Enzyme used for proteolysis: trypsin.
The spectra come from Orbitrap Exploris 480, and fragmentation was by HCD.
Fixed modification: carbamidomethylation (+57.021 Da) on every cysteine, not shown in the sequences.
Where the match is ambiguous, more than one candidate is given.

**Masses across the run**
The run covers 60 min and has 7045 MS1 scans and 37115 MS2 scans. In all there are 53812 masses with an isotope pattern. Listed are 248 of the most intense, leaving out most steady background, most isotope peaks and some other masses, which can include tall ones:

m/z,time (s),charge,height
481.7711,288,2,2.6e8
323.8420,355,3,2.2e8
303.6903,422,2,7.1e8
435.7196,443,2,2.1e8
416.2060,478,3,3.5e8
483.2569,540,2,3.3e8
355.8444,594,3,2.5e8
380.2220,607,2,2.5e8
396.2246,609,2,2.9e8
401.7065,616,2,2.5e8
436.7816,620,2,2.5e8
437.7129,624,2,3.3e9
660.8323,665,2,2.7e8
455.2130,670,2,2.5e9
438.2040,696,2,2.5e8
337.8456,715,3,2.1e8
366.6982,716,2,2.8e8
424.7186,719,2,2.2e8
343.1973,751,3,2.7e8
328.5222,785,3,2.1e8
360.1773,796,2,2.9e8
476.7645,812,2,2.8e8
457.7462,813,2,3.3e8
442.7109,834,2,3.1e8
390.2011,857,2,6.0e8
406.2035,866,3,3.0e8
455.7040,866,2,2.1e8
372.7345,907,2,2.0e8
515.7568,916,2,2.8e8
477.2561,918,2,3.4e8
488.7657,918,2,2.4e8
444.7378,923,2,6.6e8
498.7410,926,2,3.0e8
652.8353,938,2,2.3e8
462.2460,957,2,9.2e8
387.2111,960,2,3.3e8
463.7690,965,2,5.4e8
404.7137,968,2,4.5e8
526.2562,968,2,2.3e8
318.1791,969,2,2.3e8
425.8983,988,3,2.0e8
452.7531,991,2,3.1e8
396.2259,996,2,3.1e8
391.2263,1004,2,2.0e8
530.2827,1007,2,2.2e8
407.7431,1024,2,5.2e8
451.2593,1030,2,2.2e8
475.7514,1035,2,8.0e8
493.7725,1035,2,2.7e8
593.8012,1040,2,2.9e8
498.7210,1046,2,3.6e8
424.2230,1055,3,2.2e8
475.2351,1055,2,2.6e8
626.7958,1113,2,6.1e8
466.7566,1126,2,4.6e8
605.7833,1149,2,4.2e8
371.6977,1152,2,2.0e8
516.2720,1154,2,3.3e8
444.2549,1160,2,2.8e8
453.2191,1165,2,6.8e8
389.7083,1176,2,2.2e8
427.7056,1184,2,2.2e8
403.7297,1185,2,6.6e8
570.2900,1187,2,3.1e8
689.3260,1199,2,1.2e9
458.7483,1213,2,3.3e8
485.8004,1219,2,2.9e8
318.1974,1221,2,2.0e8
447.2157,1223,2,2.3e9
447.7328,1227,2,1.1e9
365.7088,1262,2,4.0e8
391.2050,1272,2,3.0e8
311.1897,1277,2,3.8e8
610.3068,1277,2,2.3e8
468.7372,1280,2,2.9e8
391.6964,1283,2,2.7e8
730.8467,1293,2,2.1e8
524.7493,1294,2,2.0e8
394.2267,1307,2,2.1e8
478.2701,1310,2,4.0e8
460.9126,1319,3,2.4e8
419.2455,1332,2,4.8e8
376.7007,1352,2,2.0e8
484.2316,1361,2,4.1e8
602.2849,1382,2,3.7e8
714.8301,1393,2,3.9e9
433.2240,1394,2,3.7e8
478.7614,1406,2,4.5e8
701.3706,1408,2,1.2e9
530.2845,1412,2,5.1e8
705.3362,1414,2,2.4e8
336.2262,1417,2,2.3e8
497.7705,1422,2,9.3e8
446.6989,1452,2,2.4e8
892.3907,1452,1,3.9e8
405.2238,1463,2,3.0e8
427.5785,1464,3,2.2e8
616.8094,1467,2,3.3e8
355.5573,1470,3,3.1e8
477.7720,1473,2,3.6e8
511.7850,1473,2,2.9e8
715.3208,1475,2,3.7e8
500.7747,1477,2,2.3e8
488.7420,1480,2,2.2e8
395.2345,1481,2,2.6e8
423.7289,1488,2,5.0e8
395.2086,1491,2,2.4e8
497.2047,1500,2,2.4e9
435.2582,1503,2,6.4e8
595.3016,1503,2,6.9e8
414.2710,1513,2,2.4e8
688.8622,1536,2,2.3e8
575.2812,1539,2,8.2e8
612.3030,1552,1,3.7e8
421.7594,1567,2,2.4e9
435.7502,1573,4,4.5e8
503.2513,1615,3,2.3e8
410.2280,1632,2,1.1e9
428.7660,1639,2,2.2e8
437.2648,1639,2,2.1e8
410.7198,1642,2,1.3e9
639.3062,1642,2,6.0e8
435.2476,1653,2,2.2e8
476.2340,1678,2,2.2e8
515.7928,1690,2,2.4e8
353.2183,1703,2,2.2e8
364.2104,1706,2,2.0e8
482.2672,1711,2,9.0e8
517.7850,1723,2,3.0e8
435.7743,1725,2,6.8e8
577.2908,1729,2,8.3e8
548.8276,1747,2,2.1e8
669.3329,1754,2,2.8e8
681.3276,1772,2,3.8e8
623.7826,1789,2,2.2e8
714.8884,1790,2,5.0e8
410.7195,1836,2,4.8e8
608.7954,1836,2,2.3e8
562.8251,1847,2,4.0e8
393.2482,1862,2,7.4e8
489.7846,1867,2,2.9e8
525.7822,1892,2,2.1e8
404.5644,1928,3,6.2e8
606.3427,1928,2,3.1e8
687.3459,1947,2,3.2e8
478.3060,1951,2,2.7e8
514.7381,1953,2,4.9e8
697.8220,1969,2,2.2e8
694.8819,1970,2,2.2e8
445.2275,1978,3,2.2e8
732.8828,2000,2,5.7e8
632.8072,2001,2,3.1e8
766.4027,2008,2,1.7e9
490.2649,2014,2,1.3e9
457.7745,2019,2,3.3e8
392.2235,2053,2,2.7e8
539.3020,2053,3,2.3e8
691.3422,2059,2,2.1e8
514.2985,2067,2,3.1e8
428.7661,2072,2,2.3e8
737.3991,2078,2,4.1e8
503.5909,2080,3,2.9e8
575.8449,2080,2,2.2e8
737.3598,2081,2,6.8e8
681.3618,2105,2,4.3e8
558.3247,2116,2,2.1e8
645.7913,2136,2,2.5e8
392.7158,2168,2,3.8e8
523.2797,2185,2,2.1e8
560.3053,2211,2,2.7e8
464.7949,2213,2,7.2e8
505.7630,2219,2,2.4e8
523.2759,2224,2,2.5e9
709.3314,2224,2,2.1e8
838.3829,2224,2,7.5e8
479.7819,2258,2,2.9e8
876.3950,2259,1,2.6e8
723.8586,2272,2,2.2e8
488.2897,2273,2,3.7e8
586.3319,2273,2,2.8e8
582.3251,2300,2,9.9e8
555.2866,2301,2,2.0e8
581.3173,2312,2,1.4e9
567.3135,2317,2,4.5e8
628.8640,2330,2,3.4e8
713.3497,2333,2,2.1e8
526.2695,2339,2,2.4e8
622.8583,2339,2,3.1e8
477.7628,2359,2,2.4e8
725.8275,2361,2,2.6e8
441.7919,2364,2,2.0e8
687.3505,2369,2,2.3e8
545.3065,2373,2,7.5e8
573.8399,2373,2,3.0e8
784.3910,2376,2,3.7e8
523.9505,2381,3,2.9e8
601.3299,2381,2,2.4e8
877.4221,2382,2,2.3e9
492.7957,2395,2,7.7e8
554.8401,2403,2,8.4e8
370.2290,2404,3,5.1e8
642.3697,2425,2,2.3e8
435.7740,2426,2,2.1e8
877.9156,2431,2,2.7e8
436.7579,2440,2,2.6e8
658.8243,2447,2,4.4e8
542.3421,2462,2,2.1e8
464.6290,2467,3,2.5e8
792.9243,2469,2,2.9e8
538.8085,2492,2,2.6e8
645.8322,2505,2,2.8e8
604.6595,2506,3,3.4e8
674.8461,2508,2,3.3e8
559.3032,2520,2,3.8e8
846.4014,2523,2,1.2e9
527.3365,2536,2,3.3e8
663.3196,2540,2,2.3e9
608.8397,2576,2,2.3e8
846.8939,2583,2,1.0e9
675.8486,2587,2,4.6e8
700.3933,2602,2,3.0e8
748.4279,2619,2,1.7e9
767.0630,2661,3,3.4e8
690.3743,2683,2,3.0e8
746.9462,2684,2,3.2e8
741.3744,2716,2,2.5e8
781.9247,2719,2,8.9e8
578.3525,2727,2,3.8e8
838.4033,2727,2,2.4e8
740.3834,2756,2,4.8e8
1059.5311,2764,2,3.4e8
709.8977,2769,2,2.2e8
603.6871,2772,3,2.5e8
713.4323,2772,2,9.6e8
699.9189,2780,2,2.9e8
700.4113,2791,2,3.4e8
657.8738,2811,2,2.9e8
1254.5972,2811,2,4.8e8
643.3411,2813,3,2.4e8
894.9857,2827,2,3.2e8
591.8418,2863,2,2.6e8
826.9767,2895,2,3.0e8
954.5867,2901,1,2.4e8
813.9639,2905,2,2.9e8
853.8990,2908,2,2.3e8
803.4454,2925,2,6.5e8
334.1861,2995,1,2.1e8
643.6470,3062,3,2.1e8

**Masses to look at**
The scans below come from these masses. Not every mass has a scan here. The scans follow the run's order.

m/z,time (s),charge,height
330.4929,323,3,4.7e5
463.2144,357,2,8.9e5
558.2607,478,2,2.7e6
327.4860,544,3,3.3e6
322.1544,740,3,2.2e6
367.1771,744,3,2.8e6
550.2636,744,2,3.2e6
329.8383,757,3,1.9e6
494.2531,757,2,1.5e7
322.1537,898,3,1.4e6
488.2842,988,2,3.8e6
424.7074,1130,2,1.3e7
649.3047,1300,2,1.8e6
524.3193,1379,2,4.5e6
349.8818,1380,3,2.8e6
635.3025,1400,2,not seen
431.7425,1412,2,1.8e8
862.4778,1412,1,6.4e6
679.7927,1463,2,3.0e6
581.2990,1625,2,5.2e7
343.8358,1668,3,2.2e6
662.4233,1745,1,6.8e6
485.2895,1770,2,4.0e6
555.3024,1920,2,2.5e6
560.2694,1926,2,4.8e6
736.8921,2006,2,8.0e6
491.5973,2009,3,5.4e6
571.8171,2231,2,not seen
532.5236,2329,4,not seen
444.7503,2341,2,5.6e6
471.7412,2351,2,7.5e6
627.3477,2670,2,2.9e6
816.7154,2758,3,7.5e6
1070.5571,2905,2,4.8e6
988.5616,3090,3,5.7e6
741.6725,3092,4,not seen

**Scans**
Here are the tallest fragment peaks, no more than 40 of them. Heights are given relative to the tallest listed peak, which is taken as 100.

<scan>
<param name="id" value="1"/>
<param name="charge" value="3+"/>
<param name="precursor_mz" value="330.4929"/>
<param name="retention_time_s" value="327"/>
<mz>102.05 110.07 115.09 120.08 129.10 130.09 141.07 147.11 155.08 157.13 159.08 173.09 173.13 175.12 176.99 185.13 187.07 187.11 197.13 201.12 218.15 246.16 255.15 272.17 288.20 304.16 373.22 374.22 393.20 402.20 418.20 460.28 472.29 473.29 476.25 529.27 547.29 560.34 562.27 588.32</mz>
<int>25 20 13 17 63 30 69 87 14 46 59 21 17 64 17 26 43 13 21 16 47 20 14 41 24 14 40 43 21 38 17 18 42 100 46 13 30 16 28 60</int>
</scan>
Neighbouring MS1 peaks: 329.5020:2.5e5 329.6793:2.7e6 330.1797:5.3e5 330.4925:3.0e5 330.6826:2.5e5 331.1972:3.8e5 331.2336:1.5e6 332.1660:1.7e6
Peaks accounted for: no ion series assigned
Rank 1: unassigned

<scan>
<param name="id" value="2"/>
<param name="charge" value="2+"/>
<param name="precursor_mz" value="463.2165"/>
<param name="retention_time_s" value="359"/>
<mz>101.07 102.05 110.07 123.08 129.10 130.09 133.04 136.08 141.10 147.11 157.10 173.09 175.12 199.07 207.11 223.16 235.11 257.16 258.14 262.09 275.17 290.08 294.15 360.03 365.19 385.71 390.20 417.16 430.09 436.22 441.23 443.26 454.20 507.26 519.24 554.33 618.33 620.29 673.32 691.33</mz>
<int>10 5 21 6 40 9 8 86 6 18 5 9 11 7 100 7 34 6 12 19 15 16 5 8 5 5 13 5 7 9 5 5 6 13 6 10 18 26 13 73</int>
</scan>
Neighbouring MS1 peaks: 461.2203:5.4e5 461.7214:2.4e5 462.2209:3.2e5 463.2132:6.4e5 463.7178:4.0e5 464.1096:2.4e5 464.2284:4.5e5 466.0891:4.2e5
Peaks accounted for:
ion	m/z
y1	147.11
y2	275.17
y3	390.20
y4	519.24
y5	620.29
y6	691.33
b2	235.11
y1-H2O	129.10
y1-NH3	130.09
y2-H2O	257.16
y2-NH3	258.14
y6-H2O	673.32
a2	207.11
int(AT)	173.09
int(ATED)	417.16
imm Q	101.07
imm E	102.05
imm Y	136.08
Rank 1: AYATEDQK (99%)

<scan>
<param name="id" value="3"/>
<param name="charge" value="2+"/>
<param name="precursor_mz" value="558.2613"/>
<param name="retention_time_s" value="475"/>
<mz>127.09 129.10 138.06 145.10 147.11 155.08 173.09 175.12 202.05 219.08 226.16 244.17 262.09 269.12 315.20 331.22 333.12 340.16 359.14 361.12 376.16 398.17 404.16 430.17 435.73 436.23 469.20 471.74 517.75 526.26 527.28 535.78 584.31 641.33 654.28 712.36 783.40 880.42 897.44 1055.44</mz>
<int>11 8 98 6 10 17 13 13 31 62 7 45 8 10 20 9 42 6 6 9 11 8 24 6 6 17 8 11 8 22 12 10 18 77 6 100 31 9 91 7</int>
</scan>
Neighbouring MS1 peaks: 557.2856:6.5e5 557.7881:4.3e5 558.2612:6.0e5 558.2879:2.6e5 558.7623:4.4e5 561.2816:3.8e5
Peaks accounted for:
ion	m/z
y1	147.11
y2	244.17
y3	315.20
y5	527.28
y6	584.31
y7	641.33
y8	712.36
y9	783.40
y10	897.44
b2	219.08
b3	333.12
b4	404.16
y1-H2O	129.10
y2-H2O	226.16
y10-NH3	880.42
b2-CH4SO	155.08
b3-CH4SO	269.12
b4-CH4SO	340.16
a4	376.16
precursor-CH4SO++	526.26
int(M[Oxidation]N)	262.09
Rank 1: AM[Oxidation]NAAGGPDAPK (99%)

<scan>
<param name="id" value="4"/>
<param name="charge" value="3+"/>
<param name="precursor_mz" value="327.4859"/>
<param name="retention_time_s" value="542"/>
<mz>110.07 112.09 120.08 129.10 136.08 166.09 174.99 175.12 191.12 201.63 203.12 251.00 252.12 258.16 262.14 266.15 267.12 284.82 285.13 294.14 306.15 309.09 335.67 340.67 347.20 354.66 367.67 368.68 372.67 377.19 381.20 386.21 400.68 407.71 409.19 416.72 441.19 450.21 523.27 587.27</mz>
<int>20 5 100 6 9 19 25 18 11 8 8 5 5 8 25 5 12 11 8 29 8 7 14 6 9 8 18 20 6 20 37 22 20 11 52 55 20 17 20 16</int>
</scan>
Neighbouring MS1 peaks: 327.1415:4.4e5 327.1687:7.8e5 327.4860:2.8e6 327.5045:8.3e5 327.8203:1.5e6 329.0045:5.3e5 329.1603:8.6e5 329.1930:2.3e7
Peaks accounted for:
ion	m/z
y1	175.12
y3	450.21
y4	587.27
y4++	294.14
y5++	367.67
y6++	441.19
y2-CH4SO	258.16
y3-CH4SO	386.21
y4-CH4SO	523.27
y4-CH4SO++	262.14
y5-CH4SO++	335.67
y6-CH4SO++	409.19
precursor-CH4SO+++	306.15
imm H	110.07
imm R-NH3	112.09
imm F	120.08
Rank 1: VM[Oxidation]FHQM[Oxidation]R (99%)

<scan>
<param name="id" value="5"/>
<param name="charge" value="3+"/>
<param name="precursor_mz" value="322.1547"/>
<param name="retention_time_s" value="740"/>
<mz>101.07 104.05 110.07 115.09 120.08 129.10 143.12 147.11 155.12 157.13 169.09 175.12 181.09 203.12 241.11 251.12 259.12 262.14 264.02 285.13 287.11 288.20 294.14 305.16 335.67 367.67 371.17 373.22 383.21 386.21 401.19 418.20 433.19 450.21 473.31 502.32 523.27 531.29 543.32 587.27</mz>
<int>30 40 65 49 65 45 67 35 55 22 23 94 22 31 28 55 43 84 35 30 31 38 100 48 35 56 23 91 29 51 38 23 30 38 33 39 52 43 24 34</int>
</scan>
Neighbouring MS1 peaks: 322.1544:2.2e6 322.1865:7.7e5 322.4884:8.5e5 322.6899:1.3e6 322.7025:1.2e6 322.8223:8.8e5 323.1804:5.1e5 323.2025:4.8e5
Against scan 4, the neutral mass is about 15.99 Da lighter. Recurring here: that scan's y1, y3, y4, y4++ and y5++. Shifted by that mass, divided by the ion's charge: that scan's y6++ to 433.19.
Peaks accounted for:
ion	m/z
y1	175.12
y3	450.21
y4	587.27
y4++	294.14
y5++	367.67
y6++	433.19
y3-CH4SO	386.21
y4-CH4SO	523.27
y4-CH4SO++	262.14
y5-CH4SO++	335.67
y6-CH4SO++	401.19
a2	203.12
imm Q	101.07
imm M	104.05
imm H	110.07
imm F	120.08
Rank 1: VMFHQM[Oxidation]R (99%)

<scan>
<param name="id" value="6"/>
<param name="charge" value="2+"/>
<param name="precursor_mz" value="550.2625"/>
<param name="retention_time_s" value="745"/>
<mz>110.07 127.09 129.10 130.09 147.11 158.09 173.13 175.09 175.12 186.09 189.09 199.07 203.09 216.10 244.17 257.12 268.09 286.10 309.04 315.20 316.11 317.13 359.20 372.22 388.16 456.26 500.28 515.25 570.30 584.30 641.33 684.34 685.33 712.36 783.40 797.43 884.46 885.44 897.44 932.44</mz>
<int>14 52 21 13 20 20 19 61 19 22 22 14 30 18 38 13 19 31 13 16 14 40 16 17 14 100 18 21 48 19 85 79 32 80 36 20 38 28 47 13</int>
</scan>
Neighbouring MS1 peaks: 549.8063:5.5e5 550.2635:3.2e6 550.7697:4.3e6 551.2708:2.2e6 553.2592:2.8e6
Compared with scan 3, this peptide measures about 16.00 Da lighter. The peaks in common include scan 3's y1, y2, y3, y6, y7, y8, y9 and y10. Shifted by that mass: that scan's b2 to 203.09, b3 to 317.13, b4 to 388.16.
Peaks accounted for:
ion	m/z
y1	147.11
y2	244.17
y3	315.20
y6	584.30
y7	641.33
y8	712.36
y9	783.40
y10	897.44
b2	203.09
b3	317.13
b4	388.16
y1-H2O	129.10
y1-NH3	130.09
a2	175.09
int(NA-CO)	158.09
int(NA)	186.09
int(NAA)	257.12
Rank 1: AMNAAGGPDAPK (99%)

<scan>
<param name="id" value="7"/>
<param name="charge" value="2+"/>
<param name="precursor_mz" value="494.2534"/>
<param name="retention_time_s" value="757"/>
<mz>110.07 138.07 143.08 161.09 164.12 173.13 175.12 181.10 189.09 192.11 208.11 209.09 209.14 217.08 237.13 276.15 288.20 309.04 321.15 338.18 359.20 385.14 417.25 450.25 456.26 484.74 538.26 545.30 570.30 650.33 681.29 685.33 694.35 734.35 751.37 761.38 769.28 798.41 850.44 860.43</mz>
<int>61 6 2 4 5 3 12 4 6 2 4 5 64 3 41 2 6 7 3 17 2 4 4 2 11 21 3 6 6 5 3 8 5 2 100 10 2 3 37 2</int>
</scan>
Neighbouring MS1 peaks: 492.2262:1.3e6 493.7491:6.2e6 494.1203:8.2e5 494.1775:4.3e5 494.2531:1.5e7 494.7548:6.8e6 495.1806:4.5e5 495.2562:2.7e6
Peaks accounted for:
ion	m/z
y1	175.12
y2	338.18
y4	538.26
y6	694.35
y7	751.37
y8	850.44
b2	237.13
b5	450.25
b7	650.33
y2-NH3	321.15
y7-NH3	734.35
b3-H2O	276.15
a2	209.14
imm H	110.07
Rank 1: HVGGVAEYR (99%)

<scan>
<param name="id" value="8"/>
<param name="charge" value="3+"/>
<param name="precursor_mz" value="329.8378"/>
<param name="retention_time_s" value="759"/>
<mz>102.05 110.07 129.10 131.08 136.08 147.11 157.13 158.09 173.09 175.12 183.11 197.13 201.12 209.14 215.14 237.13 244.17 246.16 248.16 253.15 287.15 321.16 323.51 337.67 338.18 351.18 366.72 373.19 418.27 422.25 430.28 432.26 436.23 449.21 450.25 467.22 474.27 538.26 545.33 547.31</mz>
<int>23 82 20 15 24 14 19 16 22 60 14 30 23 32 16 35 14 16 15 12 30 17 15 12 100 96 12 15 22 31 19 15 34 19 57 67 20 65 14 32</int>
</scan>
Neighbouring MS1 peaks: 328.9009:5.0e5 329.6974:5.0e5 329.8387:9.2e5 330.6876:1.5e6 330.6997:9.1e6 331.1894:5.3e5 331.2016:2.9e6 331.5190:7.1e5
The same neutral mass as scan 7, in a different charge state and at about the same time. Recurring here: scan 7's b2, b5, y1, y2 and y4.
Peaks accounted for:
ion	m/z
y1	175.12
y2	338.18
y3	467.22
y4	538.26
b2	237.13
b4	351.18
b5	450.25
y1-NH3	158.09
y2-NH3	321.16
y3-H2O	449.21
a2	209.14
a5	422.25
imm E	102.05
imm H	110.07
imm Y	136.08
Rank 1: HVGGVAEYR (99%)

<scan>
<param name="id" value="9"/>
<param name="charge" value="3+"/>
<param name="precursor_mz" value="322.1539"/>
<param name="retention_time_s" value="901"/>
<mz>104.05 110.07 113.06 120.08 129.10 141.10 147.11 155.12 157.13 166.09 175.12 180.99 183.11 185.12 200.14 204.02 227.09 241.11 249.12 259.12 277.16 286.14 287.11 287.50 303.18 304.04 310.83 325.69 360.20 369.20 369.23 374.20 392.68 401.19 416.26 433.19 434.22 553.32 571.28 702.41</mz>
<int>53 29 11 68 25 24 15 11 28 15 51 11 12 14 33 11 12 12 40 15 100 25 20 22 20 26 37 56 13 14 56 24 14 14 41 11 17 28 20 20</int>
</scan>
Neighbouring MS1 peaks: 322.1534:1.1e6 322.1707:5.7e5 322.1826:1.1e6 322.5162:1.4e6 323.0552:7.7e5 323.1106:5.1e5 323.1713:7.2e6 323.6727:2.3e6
Relative to scan 4, the neutral mass is about 16.00 Da lighter. Recurring here: that scan's y1. Shifted by that mass, divided by the ion's charge: that scan's y3 to 434.22, y4 to 571.28, y4++ to 286.14, y6++ to 433.19.
Peaks accounted for:
ion	m/z
y1	175.12
y3	434.22
y4	571.28
y4++	286.14
y6++	433.19
y6-CH4SO++	401.19
b2-CH4SO	183.11
imm M	104.05
imm H	110.07
imm F	120.08
Rank 1: VM[Oxidation]FHQMR (95%)

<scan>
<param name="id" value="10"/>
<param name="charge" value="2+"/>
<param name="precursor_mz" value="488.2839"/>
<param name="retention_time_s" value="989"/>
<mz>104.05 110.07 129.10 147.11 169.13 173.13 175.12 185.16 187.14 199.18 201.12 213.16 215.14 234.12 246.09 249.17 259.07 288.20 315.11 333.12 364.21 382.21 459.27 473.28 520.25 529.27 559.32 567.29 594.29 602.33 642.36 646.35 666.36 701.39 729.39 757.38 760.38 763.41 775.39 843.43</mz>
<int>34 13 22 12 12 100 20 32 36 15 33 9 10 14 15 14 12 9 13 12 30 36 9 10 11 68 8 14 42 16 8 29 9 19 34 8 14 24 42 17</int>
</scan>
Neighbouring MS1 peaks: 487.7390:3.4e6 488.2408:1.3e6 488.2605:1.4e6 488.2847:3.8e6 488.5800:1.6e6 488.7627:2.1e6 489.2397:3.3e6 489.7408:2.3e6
Peaks accounted for:
ion	m/z
y1	147.11
y5	567.29
y6	666.36
y7	763.41
y7++	382.21
b2	213.16
y1-H2O	129.10
a2	185.16
imm H	110.07
Rank 1: VLPVDAHPK (75%)

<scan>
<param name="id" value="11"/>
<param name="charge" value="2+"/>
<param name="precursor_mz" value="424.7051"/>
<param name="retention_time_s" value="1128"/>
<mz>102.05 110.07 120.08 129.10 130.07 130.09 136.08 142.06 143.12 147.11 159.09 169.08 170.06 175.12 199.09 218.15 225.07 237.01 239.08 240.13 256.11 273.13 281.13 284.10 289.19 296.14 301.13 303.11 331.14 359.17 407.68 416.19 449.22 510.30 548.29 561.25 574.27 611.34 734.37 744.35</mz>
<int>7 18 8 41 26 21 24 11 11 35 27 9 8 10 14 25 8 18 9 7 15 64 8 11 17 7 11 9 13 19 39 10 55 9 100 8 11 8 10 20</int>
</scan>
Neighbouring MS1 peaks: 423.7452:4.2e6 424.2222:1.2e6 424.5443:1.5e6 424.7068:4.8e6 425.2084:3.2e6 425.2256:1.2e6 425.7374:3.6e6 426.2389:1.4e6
Peaks accounted for:
ion	m/z
y1	147.11
y2	218.15
y3	289.19
y4	449.22
y5	548.29
y6	734.37
b2	301.13
y1-H2O	129.10
y1-NH3	130.09
y6-NH3++	359.17
b2-NH3	284.10
a2	273.13
precursor-NH3++	416.19
int(CAA)	303.11
int(VCA)	331.14
imm W	159.09
Rank 1: NWVCAAK (90%)

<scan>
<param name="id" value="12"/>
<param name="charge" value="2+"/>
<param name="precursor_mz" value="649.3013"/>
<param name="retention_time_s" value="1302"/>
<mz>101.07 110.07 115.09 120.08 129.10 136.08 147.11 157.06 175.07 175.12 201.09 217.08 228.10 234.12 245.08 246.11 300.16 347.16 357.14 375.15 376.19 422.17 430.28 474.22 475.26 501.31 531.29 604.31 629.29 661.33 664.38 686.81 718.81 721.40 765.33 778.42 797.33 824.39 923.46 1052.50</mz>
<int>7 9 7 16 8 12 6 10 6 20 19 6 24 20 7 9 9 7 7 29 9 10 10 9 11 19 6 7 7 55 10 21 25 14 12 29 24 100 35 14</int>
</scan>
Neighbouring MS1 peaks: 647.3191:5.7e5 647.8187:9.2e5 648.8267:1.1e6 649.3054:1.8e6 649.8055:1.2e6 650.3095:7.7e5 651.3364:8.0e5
Peaks accounted for:
ion	m/z
y1	175.12
y4	376.19
y5	475.26
y6	604.31
y7	661.33
y8	824.39
y9	923.46
y10	1052.50
b2	175.07
b3	246.11
b4	375.15
b5	474.22
b2-H2O	157.06
b3-H2O	228.10
b4-H2O	357.14
a4	347.16
int(AE)	201.09
int(AEV)	300.16
imm Y	136.08
Rank 1: SSAEVYGEVSGGR (99%)

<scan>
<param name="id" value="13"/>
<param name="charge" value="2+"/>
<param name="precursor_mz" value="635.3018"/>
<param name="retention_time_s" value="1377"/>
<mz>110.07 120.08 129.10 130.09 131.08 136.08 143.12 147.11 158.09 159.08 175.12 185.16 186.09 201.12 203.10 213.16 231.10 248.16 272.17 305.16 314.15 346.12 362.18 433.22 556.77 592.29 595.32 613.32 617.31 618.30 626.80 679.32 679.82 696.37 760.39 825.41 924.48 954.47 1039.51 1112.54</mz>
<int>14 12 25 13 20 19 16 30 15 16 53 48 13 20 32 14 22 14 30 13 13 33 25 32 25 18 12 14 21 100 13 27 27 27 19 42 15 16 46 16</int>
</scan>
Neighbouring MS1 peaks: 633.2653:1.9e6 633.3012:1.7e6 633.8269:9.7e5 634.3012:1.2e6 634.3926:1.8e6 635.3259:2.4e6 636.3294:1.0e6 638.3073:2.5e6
Peaks accounted for:
ion	m/z
y1	175.12
y5	595.32
y6	696.37
y7	825.41
y8	924.48
y9	1039.51
b2	231.10
b3	346.12
y1-NH3	158.09
a2	203.10
imm Y	136.08
Rank 1: TEDVETSVYAR (99%)

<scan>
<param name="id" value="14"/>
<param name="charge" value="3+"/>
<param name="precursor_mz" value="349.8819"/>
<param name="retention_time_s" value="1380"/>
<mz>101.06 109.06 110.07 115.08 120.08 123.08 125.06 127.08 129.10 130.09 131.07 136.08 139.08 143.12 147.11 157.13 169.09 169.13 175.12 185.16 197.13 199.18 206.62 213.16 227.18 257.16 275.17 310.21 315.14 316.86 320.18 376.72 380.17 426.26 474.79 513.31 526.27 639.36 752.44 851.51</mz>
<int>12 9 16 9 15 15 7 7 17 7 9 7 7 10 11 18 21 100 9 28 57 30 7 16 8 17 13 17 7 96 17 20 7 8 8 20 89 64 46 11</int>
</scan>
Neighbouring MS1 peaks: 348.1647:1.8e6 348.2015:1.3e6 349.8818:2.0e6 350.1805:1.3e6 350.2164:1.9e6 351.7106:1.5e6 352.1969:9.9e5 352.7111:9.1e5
Peaks accounted for:
ion	m/z
y1	147.11
y3	275.17
y4++	206.62
y6	526.27
y7	639.36
y7++	320.18
y8	752.44
y8++	376.72
y9	851.51
y9++	426.26
y10++	474.79
y10+++	316.86
b2	197.13
y1-H2O	129.10
y1-NH3	130.09
y3-H2O	257.16
a2	169.13
int(VL-CO)	185.16
int(LI-CO)	199.18
int(VL)	213.16
int(LI)	227.18
int(PVL)	310.21
imm H	110.07
Rank 1: VPVLIGGHGAK (99%)

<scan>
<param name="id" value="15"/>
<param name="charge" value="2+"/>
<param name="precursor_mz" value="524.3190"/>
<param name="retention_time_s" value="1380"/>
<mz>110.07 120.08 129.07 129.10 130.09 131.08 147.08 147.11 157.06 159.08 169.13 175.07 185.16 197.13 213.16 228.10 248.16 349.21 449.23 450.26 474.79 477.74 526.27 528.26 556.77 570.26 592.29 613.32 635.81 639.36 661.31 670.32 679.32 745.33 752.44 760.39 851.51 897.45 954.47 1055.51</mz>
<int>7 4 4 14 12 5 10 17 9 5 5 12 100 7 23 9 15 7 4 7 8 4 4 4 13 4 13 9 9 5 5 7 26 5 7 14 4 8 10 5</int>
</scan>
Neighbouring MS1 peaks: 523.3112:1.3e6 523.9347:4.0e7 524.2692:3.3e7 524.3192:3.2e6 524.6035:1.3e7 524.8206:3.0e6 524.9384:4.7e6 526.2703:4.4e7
Same neutral mass as scan 14, at another charge and at about the same time. Recurring here: that scan's b2, y1, y6, y7, y8, y9 and y10++.
Peaks accounted for:
ion	m/z
y1	147.11
y6	526.27
y7	639.36
y8	752.44
y9	851.51
y10++	474.79
b2	197.13
y1-H2O	129.10
y1-NH3	130.09
a2	169.13
imm H	110.07
Rank 1: VPVLIGGHGAK (99%)

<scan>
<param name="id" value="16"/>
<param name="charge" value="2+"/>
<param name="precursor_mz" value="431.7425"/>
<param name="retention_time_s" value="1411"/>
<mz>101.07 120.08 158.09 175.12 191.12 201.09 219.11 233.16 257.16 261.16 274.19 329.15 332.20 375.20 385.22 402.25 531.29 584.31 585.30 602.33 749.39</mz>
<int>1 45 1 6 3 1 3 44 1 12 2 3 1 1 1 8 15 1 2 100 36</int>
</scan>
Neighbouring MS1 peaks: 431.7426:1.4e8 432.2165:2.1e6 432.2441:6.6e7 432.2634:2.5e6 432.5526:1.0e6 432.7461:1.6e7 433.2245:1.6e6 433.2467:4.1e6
Peaks accounted for:
ion	m/z
y1	175.12
y2	274.19
y3	402.25
y4	531.29
y5	602.33
y6	749.39
y6++	375.20
b2	261.16
b3	332.20
y1-NH3	158.09
y2-NH3	257.16
y3-NH3	385.22
y5-H2O	584.31
y5-NH3	585.30
a2	233.16
int(FA-CO)	191.12
int(AE)	201.09
int(FA)	219.11
int(AEQ)	329.15
imm Q	101.07
imm F	120.08
Rank 1: LFAEQVR (99%)

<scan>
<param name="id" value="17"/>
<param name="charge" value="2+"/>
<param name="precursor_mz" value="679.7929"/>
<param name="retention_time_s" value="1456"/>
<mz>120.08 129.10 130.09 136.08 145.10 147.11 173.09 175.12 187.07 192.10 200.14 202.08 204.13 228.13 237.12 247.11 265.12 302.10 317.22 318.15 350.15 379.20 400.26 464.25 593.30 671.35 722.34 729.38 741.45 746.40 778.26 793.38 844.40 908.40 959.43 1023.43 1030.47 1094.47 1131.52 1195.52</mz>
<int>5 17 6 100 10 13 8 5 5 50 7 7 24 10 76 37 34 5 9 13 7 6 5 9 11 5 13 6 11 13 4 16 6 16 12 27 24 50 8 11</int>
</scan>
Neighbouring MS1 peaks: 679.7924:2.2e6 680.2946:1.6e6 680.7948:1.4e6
Peaks accounted for:
ion	m/z
y1	147.11
y2	204.13
y3	317.22
y4	464.25
y5	593.30
y6	722.34
y7	793.38
y8	908.40
y9	1023.43
y10	1094.47
y11	1195.52
b2	265.12
y1-H2O	129.10
y1-NH3	130.09
y4-CH4SO	400.26
y7-CH4SO	729.38
y8-CH4SO	844.40
y9-CH4SO	959.43
y10-CH4SO	1030.47
y11-CH4SO	1131.52
b2-H2O	247.11
b3-H2O	318.15
a2	237.12
int(TA-CO)	145.10
int(TA)	173.09
int(AD)	187.07
int(ADD)	302.10
imm Y	136.08
Rank 1: YTADDAEEM[Oxidation]IGK (99%)

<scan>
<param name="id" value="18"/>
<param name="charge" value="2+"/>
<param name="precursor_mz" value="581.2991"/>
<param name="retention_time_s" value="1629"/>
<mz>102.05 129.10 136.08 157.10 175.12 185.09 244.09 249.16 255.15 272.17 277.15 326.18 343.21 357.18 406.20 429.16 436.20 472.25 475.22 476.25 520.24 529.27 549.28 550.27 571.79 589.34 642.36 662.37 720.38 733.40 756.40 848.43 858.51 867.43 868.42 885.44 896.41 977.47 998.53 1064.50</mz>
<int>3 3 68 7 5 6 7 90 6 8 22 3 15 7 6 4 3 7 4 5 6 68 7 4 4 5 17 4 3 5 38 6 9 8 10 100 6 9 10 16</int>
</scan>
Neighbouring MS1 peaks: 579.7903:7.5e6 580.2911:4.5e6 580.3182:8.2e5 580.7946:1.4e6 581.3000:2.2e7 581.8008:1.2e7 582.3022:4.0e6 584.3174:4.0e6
Peaks accounted for:
ion	m/z
y1	175.12
y2	272.17
y3	343.21
y4	472.25
y5	529.27
y6	642.36
y7	756.40
y8	885.44
y9	998.53
b2	277.15
b3	406.20
b4	520.24
y2-NH3	255.15
y3-NH3	326.18
y8-H2O	867.43
y8-NH3	868.42
a2	249.16
int(EN)	244.09
int(IEN)	357.18
imm E	102.05
imm Y	136.08
Rank 1: YIENIGEAPR (99%)

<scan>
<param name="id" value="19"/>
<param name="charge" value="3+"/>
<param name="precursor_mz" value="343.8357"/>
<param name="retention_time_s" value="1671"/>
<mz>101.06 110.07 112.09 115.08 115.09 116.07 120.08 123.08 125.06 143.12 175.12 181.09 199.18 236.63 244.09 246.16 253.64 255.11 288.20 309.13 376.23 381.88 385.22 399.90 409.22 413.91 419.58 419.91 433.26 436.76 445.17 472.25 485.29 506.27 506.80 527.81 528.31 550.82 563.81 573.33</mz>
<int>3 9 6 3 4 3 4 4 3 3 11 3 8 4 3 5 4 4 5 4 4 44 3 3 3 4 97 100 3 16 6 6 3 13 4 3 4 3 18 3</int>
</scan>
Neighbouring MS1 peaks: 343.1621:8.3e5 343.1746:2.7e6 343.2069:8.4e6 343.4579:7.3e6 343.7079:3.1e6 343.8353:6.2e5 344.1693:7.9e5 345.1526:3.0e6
Peaks accounted for:
ion	m/z
y1	175.12
y2	246.16
y4	472.25
y4++	236.63
b3	445.17
imm H	110.07
imm R-NH3	112.09
imm F	120.08
Rank 1: CFHLPEAR (55%)

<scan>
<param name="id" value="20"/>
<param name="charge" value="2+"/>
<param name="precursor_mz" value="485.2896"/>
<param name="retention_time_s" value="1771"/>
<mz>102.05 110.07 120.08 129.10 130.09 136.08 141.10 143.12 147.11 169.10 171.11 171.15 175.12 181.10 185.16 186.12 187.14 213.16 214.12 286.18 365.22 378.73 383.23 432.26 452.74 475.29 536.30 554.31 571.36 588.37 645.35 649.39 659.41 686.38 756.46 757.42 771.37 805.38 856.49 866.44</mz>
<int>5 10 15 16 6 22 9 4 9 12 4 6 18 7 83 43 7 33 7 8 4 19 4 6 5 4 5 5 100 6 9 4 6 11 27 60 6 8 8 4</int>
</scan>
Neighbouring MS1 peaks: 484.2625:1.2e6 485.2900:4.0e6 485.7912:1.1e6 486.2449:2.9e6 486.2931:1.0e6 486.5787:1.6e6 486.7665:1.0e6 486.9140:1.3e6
Peaks accounted for:
ion	m/z
y1	175.12
y5	571.36
y5++	286.18
y6	686.38
y7	757.42
y8	856.49
b2	213.16
a2	185.16
int(VA-CO)	143.12
int(VA)	171.11
Rank 1: LVADPSLVR (99%)

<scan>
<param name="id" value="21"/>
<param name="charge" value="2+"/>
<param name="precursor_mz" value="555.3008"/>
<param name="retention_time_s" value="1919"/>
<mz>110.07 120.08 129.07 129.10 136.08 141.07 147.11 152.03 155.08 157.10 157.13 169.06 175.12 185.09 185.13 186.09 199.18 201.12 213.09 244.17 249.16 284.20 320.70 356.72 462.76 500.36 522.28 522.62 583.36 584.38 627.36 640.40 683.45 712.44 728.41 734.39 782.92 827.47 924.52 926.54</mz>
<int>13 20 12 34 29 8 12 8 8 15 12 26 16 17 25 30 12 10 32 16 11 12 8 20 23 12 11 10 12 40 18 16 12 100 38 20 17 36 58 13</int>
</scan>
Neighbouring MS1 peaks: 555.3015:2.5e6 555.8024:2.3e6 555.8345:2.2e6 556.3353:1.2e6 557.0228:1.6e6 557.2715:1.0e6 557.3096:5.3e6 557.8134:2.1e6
Peaks accounted for:
ion	m/z
y1	175.12
y4	500.36
y6	712.44
y6++	356.72
y7	827.47
y8	924.52
y8++	462.76
b2	186.09
b2-NH3	169.06
Rank 1: GQPDPDLVIR (99%)

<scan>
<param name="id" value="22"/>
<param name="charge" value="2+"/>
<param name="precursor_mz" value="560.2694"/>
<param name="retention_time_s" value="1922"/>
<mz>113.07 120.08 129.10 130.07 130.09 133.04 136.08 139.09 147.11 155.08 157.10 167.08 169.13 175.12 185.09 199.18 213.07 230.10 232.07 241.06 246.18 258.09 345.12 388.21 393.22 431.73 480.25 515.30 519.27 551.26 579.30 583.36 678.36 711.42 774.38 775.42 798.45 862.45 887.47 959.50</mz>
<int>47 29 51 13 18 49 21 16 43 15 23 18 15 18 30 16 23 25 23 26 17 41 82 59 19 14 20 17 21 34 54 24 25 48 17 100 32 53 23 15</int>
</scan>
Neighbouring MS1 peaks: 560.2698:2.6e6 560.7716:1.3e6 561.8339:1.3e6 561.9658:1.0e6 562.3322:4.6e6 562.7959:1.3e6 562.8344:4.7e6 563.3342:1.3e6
Peaks accounted for:
ion	m/z
y1	147.11
y2	246.18
y3	393.22
y4	579.30
y5	678.36
y6	775.42
y6++	388.21
y7	862.45
y7++	431.73
y8	959.50
y8++	480.25
b2	258.09
b3	345.12
y1-H2O	129.10
y1-NH3	130.09
y4-CH4SO	515.30
y6-CH4SO	711.42
y7-CH4SO	798.45
a1	133.04
a2	230.10
precursor-H2O++	551.26
int(PS-CO)	157.10
int(PS-H2O)	167.08
int(PS)	185.09
Rank 1: CPSPVWM[Oxidation]VK (99%)

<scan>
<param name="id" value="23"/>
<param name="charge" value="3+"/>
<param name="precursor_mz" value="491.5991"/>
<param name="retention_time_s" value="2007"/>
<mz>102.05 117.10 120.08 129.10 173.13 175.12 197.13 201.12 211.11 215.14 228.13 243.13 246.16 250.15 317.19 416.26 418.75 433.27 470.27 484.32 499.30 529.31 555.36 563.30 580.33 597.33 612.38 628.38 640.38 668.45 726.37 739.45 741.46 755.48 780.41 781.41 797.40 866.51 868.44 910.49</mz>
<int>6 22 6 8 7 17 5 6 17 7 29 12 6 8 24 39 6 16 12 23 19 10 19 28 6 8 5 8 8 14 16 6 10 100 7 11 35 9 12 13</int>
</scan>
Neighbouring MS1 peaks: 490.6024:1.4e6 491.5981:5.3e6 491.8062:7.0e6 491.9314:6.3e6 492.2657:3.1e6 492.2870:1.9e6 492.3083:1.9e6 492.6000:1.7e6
Peaks accounted for:
ion	m/z
y1	175.12
y2	246.16
y3	317.19
y4	416.26
y5	563.30
b5	597.33
b6	726.37
b7	797.40
b8	910.49
y5-CH4SO	499.30
y6-CH4SO	612.38
precursor-CH4SO+++	470.27
imm E	102.05
Rank 1: KPEEIEALM[Oxidation]VAAR (99%)

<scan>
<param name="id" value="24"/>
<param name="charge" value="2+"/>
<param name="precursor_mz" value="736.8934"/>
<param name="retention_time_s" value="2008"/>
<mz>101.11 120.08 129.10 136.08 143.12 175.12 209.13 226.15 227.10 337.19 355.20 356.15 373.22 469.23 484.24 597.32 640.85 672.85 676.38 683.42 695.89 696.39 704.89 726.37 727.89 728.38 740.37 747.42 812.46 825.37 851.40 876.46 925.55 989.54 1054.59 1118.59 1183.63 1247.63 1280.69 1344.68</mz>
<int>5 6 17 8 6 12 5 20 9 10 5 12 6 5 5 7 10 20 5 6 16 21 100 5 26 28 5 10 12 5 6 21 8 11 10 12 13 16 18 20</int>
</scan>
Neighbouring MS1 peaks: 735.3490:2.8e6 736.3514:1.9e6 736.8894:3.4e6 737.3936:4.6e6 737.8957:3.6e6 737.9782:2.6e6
The same neutral mass as scan 23, in a different charge state and at about the same time. Shared peaks include scan 23's b5, b6 and y1.
Peaks accounted for:
ion	m/z
y1	175.12
y6	676.38
y7	747.42
y8	876.46
y9	989.54
y10	1118.59
y11	1247.63
y12	1344.68
y12++	672.85
b2	226.15
b3	355.20
b4	484.24
b5	597.32
b6	726.37
y7-CH4SO	683.42
y8-CH4SO	812.46
y9-CH4SO	925.55
y10-CH4SO	1054.59
y11-CH4SO	1183.63
y12-CH4SO	1280.69
y12-CH4SO++	640.85
b2-NH3	209.13
b3-H2O	337.19
a1	101.11
precursor-CH4SO++	704.89
precursor-H2O++	727.89
precursor-NH3++	728.38
int(PE)	227.10
int(PEE)	356.15
int(PEEI)	469.23
Rank 1: KPEEIEALM[Oxidation]VAAR (99%)

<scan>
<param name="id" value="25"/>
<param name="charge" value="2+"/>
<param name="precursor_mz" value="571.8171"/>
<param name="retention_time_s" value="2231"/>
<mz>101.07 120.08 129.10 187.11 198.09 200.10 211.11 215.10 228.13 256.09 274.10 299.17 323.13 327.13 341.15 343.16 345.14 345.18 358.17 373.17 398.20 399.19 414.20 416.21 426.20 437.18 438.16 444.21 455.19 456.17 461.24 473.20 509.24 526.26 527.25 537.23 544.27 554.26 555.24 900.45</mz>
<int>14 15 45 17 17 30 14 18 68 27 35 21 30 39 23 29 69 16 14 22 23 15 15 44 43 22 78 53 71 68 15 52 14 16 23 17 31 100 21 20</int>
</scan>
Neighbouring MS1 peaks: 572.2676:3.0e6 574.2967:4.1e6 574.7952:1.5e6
Peaks accounted for:
ion	m/z
y8	900.45
y1-H2O	129.10
y7-H2O++	398.20
b8-NH3++	416.21
imm F	120.08
Rank 1: KLSGFDTVFK as its M+1 isotope (60%); KIGFYTIGDK as its M+1 isotope (10%)
More than one peptide fits the precursor and some of the fragments.

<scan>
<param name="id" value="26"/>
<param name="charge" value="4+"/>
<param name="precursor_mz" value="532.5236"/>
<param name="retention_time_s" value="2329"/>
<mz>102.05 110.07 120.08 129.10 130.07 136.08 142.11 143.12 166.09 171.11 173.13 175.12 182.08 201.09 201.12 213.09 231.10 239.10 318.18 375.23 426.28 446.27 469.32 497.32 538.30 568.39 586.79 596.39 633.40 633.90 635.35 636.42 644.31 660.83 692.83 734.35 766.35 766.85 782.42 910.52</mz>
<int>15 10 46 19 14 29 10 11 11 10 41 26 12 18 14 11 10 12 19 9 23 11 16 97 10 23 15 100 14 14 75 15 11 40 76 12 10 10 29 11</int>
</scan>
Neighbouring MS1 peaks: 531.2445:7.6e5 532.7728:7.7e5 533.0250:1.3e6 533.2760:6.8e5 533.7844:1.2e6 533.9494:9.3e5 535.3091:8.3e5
Peaks accounted for:
ion	m/z
y1	175.12
y3	375.23
y4	538.30
y5	635.35
y5++	318.18
y6	782.42
y7	910.52
y9++	586.79
y10++	644.31
y11++	692.83
y12++	766.35
b4	426.28
b5	497.32
b6	596.39
y11-CH4SO++	660.83
y12-CH4SO++	734.35
a5	469.32
a6	568.39
int(AV-CO)	143.12
int(AV)	171.11
int(TV-CO)	173.13
int(TV)	201.12
int(PD)	213.09
imm F	120.08
imm Y	136.08
y12++ M+1	766.85
Rank 1: RGVLAVM[Oxidation]PDM[Oxidation]DKFPYTVR (99%)

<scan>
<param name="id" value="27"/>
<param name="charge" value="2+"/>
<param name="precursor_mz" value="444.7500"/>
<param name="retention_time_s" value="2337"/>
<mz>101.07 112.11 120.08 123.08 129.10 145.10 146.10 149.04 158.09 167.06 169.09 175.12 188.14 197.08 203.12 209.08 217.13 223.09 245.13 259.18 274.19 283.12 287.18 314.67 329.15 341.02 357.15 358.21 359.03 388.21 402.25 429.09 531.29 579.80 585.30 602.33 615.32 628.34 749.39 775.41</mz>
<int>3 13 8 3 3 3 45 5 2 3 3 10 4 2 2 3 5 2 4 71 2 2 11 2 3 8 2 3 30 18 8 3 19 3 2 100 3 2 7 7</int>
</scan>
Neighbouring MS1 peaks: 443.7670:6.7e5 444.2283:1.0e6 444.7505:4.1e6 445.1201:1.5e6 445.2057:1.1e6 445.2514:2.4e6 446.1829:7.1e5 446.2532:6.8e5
Relative to scan 16, this peptide measures about 26.01 Da heavier. Shared peaks include that scan's y1, y2, y3, y4, y5 and y6. Shifted by that mass: scan 16's b2 to 287.18, b3 to 358.21.
Peaks accounted for:
ion	m/z
y1	175.12
y2	274.19
y3	402.25
y4	531.29
y5	602.33
y6	749.39
b2	287.18
b3	358.21
b5	615.32
y1-NH3	158.09
y5-NH3	585.30
a1	112.11
a2	259.18
int(AEQ)	329.15
imm Q	101.07
imm F	120.08
Rank 1: [Delta:H(2)C(2)]-LFAEQVR (70%)

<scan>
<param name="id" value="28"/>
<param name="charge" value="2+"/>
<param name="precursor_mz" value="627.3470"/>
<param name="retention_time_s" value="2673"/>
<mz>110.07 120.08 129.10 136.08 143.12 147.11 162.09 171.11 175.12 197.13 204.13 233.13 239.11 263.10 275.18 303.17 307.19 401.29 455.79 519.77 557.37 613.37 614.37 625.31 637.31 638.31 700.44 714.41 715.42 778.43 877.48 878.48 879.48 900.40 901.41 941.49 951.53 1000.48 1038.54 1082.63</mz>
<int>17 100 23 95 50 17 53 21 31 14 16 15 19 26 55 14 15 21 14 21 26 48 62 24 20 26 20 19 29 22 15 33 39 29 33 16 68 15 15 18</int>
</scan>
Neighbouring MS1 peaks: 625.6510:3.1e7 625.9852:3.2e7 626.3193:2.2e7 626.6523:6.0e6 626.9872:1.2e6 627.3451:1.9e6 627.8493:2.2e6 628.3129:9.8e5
Peaks accounted for: no ion series assigned
Rank 1: unknown

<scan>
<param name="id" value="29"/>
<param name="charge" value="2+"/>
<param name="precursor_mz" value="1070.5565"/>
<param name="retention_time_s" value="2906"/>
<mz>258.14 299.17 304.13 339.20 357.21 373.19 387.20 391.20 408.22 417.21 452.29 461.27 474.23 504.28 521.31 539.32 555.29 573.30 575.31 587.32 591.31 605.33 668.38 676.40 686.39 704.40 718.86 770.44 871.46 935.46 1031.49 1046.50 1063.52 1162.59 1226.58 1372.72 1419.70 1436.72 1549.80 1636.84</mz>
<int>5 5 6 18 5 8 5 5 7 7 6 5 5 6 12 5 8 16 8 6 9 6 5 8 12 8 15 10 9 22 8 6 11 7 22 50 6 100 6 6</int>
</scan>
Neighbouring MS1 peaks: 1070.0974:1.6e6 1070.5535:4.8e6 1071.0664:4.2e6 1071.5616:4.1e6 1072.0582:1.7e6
Peaks accounted for:
ion	m/z
y4	461.27
y5	575.31
y9	935.46
y10	1063.52
y11	1226.58
y13	1436.72
y13++	718.86
y14	1549.80
y15	1636.84
b4	357.21
b5	504.28
b6	591.31
b7	704.40
y9-CH4SO	871.46
y10-NH3	1046.50
y11-CH4SO	1162.59
y13-CH4SO	1372.72
y13-NH3	1419.70
b4-H2O	339.20
b6-H2O	573.30
b7-H2O	686.39
a7	676.40
int(GLS)	258.14
Rank 1: VGLSFSLPIYQGGM[Oxidation]VNSQVK (90%)

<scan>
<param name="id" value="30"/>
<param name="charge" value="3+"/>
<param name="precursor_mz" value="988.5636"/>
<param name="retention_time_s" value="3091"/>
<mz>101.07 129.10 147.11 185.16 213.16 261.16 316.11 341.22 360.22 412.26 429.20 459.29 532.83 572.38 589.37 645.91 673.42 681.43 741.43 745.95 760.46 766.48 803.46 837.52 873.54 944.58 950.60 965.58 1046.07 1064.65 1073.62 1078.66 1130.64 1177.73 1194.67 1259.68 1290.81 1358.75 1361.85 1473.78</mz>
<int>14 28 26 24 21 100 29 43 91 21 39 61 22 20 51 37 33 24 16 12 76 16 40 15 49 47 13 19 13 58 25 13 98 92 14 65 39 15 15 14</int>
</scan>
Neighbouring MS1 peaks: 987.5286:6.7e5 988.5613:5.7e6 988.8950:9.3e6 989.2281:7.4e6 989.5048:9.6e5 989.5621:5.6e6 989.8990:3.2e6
Peaks accounted for:
ion	m/z
y1	147.11
y2	261.16
y3	360.22
y4	459.29
y5	572.38
y6	673.42
y7	760.46
y8	873.54
y9	944.58
y10	1073.62
y11	1130.64
y12	1259.68
y13	1358.75
y14	1473.78
b2	213.16
b3	341.22
b4	412.26
b8	741.43
b11	1064.65
b11++	532.83
b12	1177.73
b12++	589.37
b13	1290.81
b13++	645.91
b14	1361.85
b14++	681.43
b15++	745.95
b16++	803.46
b21++	1046.07
y1-H2O	129.10
a2	185.16
int(AED)	316.11
int(IAED)	429.20
imm Q	101.07
Rank 1: VIQAGGSKPLLIIAEDVEGEALSTLVVNK (99%)

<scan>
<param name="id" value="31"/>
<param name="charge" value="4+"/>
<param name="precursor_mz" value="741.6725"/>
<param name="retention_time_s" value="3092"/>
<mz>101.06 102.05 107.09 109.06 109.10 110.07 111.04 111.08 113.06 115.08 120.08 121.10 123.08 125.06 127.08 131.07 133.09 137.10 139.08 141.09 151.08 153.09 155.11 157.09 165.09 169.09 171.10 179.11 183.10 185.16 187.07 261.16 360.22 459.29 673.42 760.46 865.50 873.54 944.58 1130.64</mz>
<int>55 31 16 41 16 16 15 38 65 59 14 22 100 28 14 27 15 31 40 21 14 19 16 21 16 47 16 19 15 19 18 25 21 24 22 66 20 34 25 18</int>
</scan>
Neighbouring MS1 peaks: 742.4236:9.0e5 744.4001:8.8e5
The same neutral mass as scan 30, in a different charge state and at about the same time. Recurring here: scan 30's y2, y3, y4, y6, y7, y8, y9 and y11.
Peaks accounted for:
ion	m/z
y2	261.16
y3	360.22
y4	459.29
y6	673.42
y7	760.46
y8	873.54
y9	944.58
y11	1130.64
a2	185.16
imm E	102.05
Rank 1: VIQAGGSKPLLIIAEDVEGEALSTLVVNK (90%)

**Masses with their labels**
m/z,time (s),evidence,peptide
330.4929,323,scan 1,not assigned
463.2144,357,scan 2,AYATEDQK
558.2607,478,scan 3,AM[Oxidation]NAAGGPDAPK
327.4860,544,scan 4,VM[Oxidation]FHQM[Oxidation]R
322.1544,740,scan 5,VMFHQM[Oxidation]R
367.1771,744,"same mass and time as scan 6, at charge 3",AMNAAGGPDAPK
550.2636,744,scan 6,AMNAAGGPDAPK
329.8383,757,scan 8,HVGGVAEYR
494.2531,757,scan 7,HVGGVAEYR
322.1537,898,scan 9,VM[Oxidation]FHQMR
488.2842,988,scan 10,VLPVDAHPK (uncertain)
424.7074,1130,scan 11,NWVCAAK
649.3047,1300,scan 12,SSAEVYGEVSGGR
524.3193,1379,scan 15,VPVLIGGHGAK
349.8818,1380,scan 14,VPVLIGGHGAK
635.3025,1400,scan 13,TEDVETSVYAR
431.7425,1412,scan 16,LFAEQVR
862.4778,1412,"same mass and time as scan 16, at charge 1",LFAEQVR
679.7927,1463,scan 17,YTADDAEEM[Oxidation]IGK
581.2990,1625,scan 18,YIENIGEAPR
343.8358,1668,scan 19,CFHLPEAR (uncertain)
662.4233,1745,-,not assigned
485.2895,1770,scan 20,LVADPSLVR
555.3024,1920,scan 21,GQPDPDLVIR
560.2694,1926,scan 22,CPSPVWM[Oxidation]VK
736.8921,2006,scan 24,KPEEIEALM[Oxidation]VAAR
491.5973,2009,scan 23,KPEEIEALM[Oxidation]VAAR
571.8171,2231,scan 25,KLSGFDTVFK as its M+1 isotope (uncertain)
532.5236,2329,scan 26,RGVLAVM[Oxidation]PDM[Oxidation]DKFPYTVR
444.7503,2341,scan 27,[Delta:H(2)C(2)]-LFAEQVR (uncertain)
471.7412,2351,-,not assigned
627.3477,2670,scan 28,not assigned
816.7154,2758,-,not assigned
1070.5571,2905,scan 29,VGLSFSLPIYQGGM[Oxidation]VNSQVK
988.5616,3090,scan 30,VIQAGGSKPLLIIAEDVEGEALSTLVVNK
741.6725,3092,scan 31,VIQAGGSKPLLIIAEDVEGEALSTLVVNK